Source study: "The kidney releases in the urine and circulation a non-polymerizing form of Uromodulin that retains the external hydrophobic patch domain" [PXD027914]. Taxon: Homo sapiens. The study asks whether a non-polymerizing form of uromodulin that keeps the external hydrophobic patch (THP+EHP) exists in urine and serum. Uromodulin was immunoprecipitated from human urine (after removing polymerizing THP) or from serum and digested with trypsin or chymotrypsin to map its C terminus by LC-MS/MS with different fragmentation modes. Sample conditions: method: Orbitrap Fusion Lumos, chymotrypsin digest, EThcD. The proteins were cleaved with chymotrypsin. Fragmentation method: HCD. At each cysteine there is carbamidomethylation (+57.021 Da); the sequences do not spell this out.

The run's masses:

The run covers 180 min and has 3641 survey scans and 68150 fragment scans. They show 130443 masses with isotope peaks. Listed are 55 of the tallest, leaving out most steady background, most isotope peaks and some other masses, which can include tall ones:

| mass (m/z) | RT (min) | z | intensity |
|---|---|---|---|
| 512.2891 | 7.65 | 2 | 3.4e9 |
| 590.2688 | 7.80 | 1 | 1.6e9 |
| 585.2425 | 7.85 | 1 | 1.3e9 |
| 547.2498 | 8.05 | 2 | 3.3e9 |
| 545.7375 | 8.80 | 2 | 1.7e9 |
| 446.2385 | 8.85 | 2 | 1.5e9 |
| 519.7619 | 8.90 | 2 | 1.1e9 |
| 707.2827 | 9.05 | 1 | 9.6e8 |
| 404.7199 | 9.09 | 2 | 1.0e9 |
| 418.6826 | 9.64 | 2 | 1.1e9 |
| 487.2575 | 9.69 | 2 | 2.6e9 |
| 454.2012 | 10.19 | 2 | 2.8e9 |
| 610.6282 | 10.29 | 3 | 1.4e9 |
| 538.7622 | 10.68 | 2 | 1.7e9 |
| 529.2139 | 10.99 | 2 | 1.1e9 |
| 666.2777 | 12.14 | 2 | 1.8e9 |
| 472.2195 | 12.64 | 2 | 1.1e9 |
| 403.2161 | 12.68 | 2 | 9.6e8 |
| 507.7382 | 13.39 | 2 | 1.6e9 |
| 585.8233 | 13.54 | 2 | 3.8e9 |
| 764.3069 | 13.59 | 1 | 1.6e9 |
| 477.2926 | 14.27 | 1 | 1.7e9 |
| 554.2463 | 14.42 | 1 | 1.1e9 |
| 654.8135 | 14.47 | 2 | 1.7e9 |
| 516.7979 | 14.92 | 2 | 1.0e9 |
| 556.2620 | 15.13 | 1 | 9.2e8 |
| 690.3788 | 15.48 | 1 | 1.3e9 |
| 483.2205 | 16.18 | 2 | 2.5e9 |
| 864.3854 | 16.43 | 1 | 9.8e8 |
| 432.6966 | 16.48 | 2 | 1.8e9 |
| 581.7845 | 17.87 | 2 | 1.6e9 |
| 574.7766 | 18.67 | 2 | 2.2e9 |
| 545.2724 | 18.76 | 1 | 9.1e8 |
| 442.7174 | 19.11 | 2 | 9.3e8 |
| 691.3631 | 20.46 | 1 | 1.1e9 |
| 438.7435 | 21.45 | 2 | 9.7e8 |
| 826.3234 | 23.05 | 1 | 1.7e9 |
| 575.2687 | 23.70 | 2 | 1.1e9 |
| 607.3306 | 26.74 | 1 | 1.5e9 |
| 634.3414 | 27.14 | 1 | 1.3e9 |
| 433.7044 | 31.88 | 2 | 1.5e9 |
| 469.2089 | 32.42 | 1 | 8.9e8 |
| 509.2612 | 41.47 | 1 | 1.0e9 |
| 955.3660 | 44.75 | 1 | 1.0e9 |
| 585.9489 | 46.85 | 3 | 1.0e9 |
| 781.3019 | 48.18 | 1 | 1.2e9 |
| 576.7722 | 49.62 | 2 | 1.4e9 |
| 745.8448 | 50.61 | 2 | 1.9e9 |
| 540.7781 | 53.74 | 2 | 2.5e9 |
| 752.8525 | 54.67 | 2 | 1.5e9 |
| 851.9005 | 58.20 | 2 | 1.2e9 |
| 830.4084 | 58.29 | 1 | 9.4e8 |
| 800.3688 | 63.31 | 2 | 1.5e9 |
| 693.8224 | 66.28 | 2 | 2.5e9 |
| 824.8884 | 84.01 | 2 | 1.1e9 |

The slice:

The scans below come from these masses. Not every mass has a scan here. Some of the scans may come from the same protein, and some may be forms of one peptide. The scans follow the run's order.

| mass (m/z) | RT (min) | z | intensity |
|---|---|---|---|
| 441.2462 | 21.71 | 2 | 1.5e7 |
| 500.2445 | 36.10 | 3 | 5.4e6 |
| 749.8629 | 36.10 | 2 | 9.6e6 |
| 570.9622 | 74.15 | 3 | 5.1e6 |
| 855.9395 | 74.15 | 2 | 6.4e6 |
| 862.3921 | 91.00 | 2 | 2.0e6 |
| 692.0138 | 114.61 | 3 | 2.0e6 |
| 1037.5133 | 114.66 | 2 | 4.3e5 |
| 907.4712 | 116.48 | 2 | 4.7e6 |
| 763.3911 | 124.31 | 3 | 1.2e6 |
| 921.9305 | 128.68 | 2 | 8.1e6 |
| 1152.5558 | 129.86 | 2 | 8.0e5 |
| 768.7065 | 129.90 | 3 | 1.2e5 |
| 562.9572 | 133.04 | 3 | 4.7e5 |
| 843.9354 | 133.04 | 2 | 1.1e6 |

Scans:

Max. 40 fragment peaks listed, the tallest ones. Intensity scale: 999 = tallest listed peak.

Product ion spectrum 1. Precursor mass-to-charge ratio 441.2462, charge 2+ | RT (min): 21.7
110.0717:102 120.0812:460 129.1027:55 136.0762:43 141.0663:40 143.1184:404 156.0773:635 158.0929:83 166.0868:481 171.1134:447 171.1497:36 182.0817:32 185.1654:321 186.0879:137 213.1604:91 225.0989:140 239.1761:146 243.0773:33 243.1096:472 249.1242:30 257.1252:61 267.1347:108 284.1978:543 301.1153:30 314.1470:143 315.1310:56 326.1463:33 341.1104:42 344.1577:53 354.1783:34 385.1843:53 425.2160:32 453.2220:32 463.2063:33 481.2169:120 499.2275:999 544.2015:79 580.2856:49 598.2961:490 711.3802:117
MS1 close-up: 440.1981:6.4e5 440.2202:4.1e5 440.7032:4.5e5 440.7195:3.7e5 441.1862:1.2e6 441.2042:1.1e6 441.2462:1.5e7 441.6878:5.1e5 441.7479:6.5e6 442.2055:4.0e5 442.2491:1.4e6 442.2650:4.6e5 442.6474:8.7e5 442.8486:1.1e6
Assigned peaks:
156.0773: y1 +H
243.1096: y2 +S
314.1470: y3 +A
385.1843: y4 +A
499.2275: y6 +GG
598.2961: y7 +V
711.3802: y8 +L
171.1134: b2 +GL
284.1978: b3 +L
225.0989: y2-H2O
481.2169: y6-H2O
580.2856: y7-H2O
143.1184: a2
185.1654: int LV-CO
186.0879: int GGA
213.1604: int LV
257.1252: int GGAA
110.0717: Imm-H
Candidate sequences:
1. GLLVGGAASH, probability 0.99
Source protein: Nicotinate-nucleotide pyrophosphorylase [carboxylating] (QPRT, Q15274)

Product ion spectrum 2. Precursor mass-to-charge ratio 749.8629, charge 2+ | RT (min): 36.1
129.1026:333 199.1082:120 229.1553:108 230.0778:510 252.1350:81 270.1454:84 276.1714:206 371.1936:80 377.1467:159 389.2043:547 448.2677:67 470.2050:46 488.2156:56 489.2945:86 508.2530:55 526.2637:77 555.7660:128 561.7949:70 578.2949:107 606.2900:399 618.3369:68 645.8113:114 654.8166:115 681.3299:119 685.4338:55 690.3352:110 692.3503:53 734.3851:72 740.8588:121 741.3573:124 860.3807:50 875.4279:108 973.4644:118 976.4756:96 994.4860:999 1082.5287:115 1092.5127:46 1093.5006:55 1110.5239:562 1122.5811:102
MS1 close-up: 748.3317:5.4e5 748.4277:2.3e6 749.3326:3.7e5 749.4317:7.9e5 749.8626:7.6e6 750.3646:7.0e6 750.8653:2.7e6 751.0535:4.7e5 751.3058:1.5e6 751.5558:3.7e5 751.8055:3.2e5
Assigned peaks:
389.2043: y4
526.2637: y5 +H
994.4860: y9
1122.5811: y10 +K
561.7949: y10++
692.3503: y12++ +NF
230.0778: b2 +DN
377.1467: b3 +F
860.3807: b7
973.4644: b8 +L
1110.5239: b9 +H
555.7660: b9++
654.8166: b11++ +PT
690.3352: b12++ +A
371.1936: y4-H2O
508.2530: y5-H2O
976.4756: y9-H2O
488.2156: b4-NH3
1092.5127: b9-H2O
1093.5006: b9-NH3
645.8113: b11-H2O++
681.3299: b12-H2O++
1082.5287: a9
740.8588: parent-H2O++
741.3573: parent-NH3++
199.1082: int PT
252.1350: int PTA-H2O
270.1454: int PTA
276.1714: int FK
606.2900: int PEELH
Candidate sequences:
1. DNFKPEELHPTAT, probability 0.99
Source protein: Nicotinate-nucleotide pyrophosphorylase [carboxylating] (QPRT, Q15274)

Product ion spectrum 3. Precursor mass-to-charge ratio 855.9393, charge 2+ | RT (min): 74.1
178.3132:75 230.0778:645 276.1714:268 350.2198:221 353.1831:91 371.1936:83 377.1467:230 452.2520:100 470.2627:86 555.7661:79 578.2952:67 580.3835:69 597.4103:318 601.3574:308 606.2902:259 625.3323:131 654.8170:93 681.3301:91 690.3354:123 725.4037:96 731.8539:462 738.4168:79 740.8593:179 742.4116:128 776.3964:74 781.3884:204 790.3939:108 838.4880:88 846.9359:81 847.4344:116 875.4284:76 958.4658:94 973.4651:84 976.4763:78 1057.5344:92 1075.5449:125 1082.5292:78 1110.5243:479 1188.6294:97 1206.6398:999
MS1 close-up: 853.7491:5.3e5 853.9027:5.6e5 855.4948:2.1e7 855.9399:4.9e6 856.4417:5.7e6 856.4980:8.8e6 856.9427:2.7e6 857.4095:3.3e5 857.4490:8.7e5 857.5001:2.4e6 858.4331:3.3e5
Against scan 2, the neutral mass is about 212.15 Da heavier. Shared peaks include that scan's b2, b3, b8, b9, b9++, b11++ and b12++. Shifted by that mass: that scan's y4 to 601.3574 (y6 here), y5 to 738.4168 (y7 here), y9 to 1206.6398 (y11 here).
Assigned peaks:
601.3574: y6
738.4168: y7 +H
1206.6398: y11
230.0778: b2 +DN
377.1467: b3 +F
973.4651: b8
1110.5243: b9 +H
555.7661: b9++
654.8170: b11++ +PT
690.3354: b12++ +A
740.8593: b13++ +T
790.3939: b14++ +V
1188.6294: y11-H2O
681.3301: b12-H2O++
731.8539: b13-H2O++
781.3884: b14-H2O++
1082.5292: a9
846.9359: parent-H2O++
847.4344: parent-NH3++
276.1714: int FK
371.1936: int PTAT
470.2627: int PTATV
606.2902: int PEELH
Candidate sequences:
1. DNFKPEELHPTATVL, probability 0.99
Source protein: Nicotinate-nucleotide pyrophosphorylase [carboxylating] (QPRT, Q15274)

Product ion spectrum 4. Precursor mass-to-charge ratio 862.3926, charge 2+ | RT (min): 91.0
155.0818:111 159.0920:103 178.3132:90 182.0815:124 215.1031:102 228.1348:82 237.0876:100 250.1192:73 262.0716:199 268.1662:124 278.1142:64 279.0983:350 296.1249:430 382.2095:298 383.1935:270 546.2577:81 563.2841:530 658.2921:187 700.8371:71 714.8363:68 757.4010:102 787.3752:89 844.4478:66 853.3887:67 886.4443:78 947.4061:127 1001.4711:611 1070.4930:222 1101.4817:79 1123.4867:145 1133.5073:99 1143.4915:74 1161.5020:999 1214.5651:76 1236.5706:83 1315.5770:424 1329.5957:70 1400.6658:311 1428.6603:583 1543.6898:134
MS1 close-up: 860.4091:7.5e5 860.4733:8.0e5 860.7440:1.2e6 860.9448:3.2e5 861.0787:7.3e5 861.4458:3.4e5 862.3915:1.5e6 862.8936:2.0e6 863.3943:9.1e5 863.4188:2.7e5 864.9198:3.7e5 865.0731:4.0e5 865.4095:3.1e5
Assigned peaks:
182.0815: y1 +Y
296.1249: y2 +N
563.2841: y5 +PGL
1123.4867: y9
1236.5706: y10 +L
215.1031: b2 +VD
757.4010: b6
886.4443: b7 +E
1001.4711: b8 +D
1161.5020: b9 +C
1315.5770: b11 +PG
658.2921: b11++
1428.6603: b12 +L
714.8363: b12++
278.1142: y2-H2O
279.0983: y2-NH3
546.2577: y5-NH3
1143.4915: b9-H2O
1133.5073: a9
1400.6658: a12
853.3887: parent-H2O++
155.0818: int PG
228.1348: int LN
268.1662: int PGL
382.2095: int PGLN
159.0920: Imm-W
Candidate sequences:
1. VDSWLREDCPGLNY, probability 0.99
Source protein: Nicotinate-nucleotide pyrophosphorylase [carboxylating] (QPRT, Q15274)

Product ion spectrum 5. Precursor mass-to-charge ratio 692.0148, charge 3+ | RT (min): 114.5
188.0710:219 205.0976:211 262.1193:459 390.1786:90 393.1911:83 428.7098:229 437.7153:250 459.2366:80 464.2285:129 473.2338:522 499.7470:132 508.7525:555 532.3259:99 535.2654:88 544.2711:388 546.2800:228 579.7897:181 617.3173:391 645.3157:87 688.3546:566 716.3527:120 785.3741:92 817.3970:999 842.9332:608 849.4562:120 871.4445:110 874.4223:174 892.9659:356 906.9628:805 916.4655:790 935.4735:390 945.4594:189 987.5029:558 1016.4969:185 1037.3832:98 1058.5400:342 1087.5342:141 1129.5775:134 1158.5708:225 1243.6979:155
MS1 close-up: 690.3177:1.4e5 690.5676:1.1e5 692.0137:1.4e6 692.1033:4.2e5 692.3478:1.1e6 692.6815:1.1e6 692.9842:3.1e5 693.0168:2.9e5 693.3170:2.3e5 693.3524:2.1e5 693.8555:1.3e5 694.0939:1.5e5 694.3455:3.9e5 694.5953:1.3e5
Assigned peaks:
205.0976: y1 +W
262.1193: y2 +G
390.1786: y4 +GA
546.2800: y5 +R
617.3173: y6 +A
688.3546: y7 +A
817.3970: y8 +E
916.4655: y9 +V
987.5029: y10 +A
1058.5400: y11 +A
1129.5775: y12 +A
645.3157: b6
716.3527: b7 +A
874.4223: b9 +SA
437.7153: b9++
945.4594: b10 +A
473.2338: b10++
1016.4969: b11 +A
508.7525: b11++
1087.5342: b12 +A
544.2711: b12++
1158.5708: b13 +A
579.7897: b13++
842.9332: b18++
871.4445: b19++ +G
906.9628: b20++ +A
935.4735: b21++ +G
785.3741: b8-H2O
393.1911: b8-H2O++
428.7098: b9-H2O++
464.2285: b10-H2O++
499.7470: b11-H2O++
535.2654: b12-H2O++
Candidate sequences:
1. ARCSGIASAAAAAVEAARGAGW, probability 0.99
Source protein: Nicotinate-nucleotide pyrophosphorylase [carboxylating] (QPRT, Q15274)

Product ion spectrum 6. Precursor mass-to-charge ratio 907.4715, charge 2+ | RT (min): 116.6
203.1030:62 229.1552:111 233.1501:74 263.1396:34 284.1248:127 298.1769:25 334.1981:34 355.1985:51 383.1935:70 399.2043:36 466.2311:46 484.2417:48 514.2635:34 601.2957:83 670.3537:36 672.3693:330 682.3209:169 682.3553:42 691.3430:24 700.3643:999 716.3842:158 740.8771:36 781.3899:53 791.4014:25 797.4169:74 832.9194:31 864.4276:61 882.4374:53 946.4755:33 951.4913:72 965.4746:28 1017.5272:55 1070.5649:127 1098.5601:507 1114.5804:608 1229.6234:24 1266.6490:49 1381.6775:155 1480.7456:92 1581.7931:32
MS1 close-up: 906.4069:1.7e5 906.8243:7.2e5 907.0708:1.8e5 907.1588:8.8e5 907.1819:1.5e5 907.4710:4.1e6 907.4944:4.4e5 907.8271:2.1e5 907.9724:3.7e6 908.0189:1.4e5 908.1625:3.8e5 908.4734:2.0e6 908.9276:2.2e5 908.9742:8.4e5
Assigned peaks:
233.1501: y2 +TL
334.1981: y3 +T
716.3842: y7
1017.5272: y10 +PGF
1114.5804: y11 +P
514.2635: b4
601.2957: b5 +S
700.3643: b6 +V
797.4169: b7 +P
951.4913: b9 +PG
1098.5601: b10 +F
1266.6490: b12 +PA
1381.6775: b13 +N[+0.9840]
691.3430: b13++
1480.7456: b14 +V
740.8771: b14++
1581.7931: b15 +T
791.4014: b15++
682.3553: b6-H2O
832.9194: b16-H2O++
672.3693: a6
1070.5649: a10
203.1030: int TT
284.1248: int PAN[+0.9840]
383.1935: int PAN[+0.9840]V
399.2043: int PPGF
484.2417: int PAN[+0.9840]VT
Candidate sequences:
1. RDLESVPPGFPAN[+0.9840]VTTL, probability 0.99
Source protein: Immunoglobulin superfamily containing leucine-rich repeat protein (ISLR, O14498)

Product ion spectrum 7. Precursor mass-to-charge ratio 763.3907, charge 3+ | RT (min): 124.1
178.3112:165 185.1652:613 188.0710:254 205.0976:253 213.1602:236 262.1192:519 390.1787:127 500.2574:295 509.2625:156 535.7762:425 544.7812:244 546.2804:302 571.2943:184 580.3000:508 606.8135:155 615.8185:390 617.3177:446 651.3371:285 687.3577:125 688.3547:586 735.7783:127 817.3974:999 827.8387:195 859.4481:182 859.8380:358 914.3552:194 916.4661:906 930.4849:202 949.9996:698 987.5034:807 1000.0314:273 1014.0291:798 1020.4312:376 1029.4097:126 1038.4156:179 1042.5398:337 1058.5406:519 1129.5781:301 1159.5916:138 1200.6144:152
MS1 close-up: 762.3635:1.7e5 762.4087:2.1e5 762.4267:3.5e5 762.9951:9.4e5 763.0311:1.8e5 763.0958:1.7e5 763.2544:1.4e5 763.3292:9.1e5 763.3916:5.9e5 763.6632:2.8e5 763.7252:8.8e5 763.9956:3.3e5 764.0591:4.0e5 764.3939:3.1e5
Compared with scan 5, this peptide measures about 214.13 Da heavier. Shared peaks include scan 5's y5, y6, y7, y8, y9, y10, y11 and y12. Moved by the same mass, divided by the ion's charge: scan 5's b6 to 859.4481 (b8 here), b7 to 930.4849 (b9 here), b9++ to 544.7812 (b11++ here), b10 to 1159.5916 (b12 here), b10++ to 580.3000 (b12++ here).
Assigned peaks:
205.0976: y1 +W
262.1192: y2 +G
390.1787: y4 +GA
546.2804: y5 +R
617.3177: y6 +A
688.3547: y7 +A
817.3974: y8 +E
916.4661: y9 +V
987.5034: y10 +A
1058.5406: y11 +A
1129.5781: y12 +A
1200.6144: y13 +A
859.4481: b8
930.4849: b9 +A
509.2625: b10++ +S
544.7812: b11++ +A
1159.5916: b12 +A
580.3000: b12++
615.8185: b13++ +A
651.3371: b14++ +A
949.9996: b20++
1014.0291: b22++ +GA
1042.5398: b23++ +G
500.2574: b10-H2O++
535.7762: b11-H2O++
571.2943: b12-H2O++
606.8135: b13-H2O++
Candidate sequences:
1. TLARCSGIASAAAAAVEAARGAGW, probability 0.99
Source protein: Nicotinate-nucleotide pyrophosphorylase [carboxylating] (QPRT, Q15274)

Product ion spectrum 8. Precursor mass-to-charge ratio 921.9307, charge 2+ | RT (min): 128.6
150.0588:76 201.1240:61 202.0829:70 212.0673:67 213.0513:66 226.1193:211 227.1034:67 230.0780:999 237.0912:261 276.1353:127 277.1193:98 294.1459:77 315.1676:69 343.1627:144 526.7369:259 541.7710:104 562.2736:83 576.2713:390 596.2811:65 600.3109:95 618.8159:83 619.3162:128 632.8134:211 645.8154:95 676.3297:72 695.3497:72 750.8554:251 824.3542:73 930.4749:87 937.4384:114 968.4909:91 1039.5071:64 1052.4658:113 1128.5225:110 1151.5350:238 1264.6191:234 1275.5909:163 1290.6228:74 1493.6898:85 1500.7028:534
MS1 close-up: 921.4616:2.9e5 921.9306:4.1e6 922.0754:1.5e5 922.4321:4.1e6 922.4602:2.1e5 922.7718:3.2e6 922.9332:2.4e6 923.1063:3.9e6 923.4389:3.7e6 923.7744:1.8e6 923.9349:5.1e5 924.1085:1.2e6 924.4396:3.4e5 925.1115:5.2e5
Assigned peaks:
150.0588: y1 +M
237.0912: y2 +S
968.4909: y9
1128.5225: y10 +C
1275.5909: y11 +F
1500.7028: y13 +PQ
750.8554: y13++
230.0780: b2 +DN
343.1627: b3 +L
1493.6898: b13
212.0673: b2-H2O
213.0513: b2-NH3
202.0829: a2
315.1676: a3
201.1240: int IS
226.1193: int PQ
276.1353: int QF
Candidate sequences:
1. DNLPQFCGPHIDVISM, probability 0.99
Source protein: Nicotinate-nucleotide pyrophosphorylase [carboxylating] (QPRT, Q15274)

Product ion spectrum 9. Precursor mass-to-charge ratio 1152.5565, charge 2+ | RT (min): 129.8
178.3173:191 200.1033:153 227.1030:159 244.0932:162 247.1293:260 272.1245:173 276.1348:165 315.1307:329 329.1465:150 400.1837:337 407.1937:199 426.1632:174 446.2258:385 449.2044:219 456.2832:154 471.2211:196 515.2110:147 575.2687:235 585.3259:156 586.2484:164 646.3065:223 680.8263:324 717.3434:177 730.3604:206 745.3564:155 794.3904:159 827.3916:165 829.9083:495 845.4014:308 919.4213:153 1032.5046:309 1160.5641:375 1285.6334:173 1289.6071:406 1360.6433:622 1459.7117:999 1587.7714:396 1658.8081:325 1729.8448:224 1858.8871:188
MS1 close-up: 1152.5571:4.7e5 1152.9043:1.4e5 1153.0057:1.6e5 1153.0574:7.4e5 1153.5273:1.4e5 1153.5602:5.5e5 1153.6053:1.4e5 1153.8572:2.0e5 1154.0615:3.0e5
Assigned peaks:
247.1293: y2 +DL
446.2258: y5 +AGA
575.2687: y6 +E
646.3065: y7 +A
717.3434: y8 +A
845.4014: y9 +Q
456.2832: b4
585.3259: b5 +E
745.3564: b6 +C
919.4213: b8 +SS
1032.5046: b9 +L
1160.5641: b10 +Q
1289.6071: b11 +E
1360.6433: b12 +A
680.8263: b12++
1459.7117: b13 +V
730.3604: b13++
1587.7714: b14 +Q
794.3904: b14++
1658.8081: b15 +A
829.9083: b15++
1729.8448: b16 +A
1858.8871: b17 +E
827.3916: y9-H2O
200.1033: int QA
244.0932: int GAD
272.1245: int AAE
315.1307: int AGAD
329.1465: int QEA
400.1837: int QAAE
Candidate sequences:
1. KVEVECSSLQEAVQAAEAGADL, probability 0.99
Source protein: Nicotinate-nucleotide pyrophosphorylase [carboxylating] (QPRT, Q15274)

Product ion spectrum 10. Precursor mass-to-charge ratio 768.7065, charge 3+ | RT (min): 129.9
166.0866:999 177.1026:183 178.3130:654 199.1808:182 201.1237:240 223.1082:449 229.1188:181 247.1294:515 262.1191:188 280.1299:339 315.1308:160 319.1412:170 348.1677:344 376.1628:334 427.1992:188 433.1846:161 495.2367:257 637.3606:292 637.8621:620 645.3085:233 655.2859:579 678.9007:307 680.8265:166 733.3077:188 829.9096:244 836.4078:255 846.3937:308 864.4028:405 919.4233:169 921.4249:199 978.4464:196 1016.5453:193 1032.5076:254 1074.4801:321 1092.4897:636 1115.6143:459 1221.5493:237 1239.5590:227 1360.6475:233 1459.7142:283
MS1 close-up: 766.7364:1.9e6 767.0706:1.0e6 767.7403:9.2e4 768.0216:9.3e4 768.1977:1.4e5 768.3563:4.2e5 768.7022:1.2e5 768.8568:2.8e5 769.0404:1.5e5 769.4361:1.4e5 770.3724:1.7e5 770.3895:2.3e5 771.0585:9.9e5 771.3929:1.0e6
The same neutral mass as scan 9, in a different charge state and at about the same time. Shared peaks include scan 9's b8, b9, b12, b12++, b13, b15++ and y2.
Assigned peaks:
247.1294: y2 +DL
919.4233: b8
1032.5076: b9 +L
645.3085: b11++ +QE
1360.6475: b12 +A
680.8265: b12++
1459.7142: b13 +V
829.9096: b15++ +QA
229.1188: y2-H2O
Candidate sequences:
1. KVEVECSSLQEAVQAAEAGADL, probability 0.90
Source protein: Nicotinate-nucleotide pyrophosphorylase [carboxylating] (QPRT, Q15274)

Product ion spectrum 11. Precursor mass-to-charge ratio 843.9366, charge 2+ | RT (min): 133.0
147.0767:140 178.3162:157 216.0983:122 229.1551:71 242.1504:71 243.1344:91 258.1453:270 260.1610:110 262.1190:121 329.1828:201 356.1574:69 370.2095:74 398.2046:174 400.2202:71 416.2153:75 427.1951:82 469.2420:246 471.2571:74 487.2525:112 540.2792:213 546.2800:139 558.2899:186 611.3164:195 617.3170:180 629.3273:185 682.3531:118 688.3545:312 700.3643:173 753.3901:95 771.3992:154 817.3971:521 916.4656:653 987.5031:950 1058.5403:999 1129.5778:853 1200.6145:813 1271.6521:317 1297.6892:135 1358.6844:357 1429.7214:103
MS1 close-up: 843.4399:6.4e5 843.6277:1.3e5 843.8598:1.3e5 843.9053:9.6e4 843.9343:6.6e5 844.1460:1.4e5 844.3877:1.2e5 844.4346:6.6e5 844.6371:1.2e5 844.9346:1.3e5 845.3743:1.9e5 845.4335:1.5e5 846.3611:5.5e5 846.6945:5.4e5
Relative to scan 5, the neutral mass is about 387.16 Da lighter. Shared peaks include that scan's y5, y6, y7, y8, y9, y10, y11 and y12. Shifted by that mass: that scan's b6 to 258.1453 (b3 here), b7 to 329.1828 (b4 here), b9 to 487.2525 (b6 here), b10 to 558.2899 (b7 here), b11 to 629.3273 (b8 here).
Assigned peaks:
262.1190: y2 +GW
546.2800: y5 +RGA
617.3170: y6 +A
688.3545: y7 +A
817.3971: y8 +E
916.4656: y9 +V
987.5031: y10 +A
1058.5403: y11 +A
1129.5778: y12 +A
1200.6145: y13 +A
1271.6521: y14 +A
1358.6844: y15 +S
1429.7214: y16 +A
258.1453: b3 +SGI
329.1828: b4 +A
416.2153: b5 +S
487.2525: b6 +A
558.2899: b7 +A
629.3273: b8 +A
700.3643: b9 +A
771.3992: b10 +A
1297.6892: b15
398.2046: b5-H2O
469.2420: b6-H2O
540.2792: b7-H2O
611.3164: b8-H2O
682.3531: b9-H2O
753.3901: b10-H2O
242.1504: int GIA
Candidate sequences:
1. SGIASAAAAAVEAARGAGW, probability 0.99
Source protein: Nicotinate-nucleotide pyrophosphorylase [carboxylating] (QPRT, Q15274)

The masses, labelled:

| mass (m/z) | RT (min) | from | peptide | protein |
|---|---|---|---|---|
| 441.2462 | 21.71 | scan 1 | GLLVGGAASH | QPRT |
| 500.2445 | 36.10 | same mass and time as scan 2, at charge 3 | DNFKPEELHPTAT | QPRT |
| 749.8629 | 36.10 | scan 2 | DNFKPEELHPTAT | QPRT |
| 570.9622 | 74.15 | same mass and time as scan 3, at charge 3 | DNFKPEELHPTATVL | QPRT |
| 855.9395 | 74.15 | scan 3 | DNFKPEELHPTATVL | QPRT |
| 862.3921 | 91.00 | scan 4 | VDSWLREDCPGLNY | QPRT |
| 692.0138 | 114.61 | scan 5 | ARCSGIASAAAAAVEAARGAGW | QPRT |
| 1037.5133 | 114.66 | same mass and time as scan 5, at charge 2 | ARCSGIASAAAAAVEAARGAGW | QPRT |
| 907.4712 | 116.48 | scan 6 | RDLESVPPGFPAN[+0.9840]VTTL | ISLR |
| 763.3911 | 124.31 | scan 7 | TLARCSGIASAAAAAVEAARGAGW | QPRT |
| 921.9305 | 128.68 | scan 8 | DNLPQFCGPHIDVISM | QPRT |
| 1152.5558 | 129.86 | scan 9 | KVEVECSSLQEAVQAAEAGADL | QPRT |
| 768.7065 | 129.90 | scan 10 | KVEVECSSLQEAVQAAEAGADL | QPRT |
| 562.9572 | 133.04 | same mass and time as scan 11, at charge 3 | SGIASAAAAAVEAARGAGW | QPRT |
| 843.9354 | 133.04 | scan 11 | SGIASAAAAAVEAARGAGW | QPRT |

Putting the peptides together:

- Scans 1, 2, 3, 4, 5, 7, 8, 9, 10 and 11: 9 peptides of Nicotinate-nucleotide pyrophosphorylase [carboxylating] (QPRT, Q15274). These scans cover residues 19-32, 107-130, 151-160, 197-218, 222-236 and 254-269 of its 297 residues.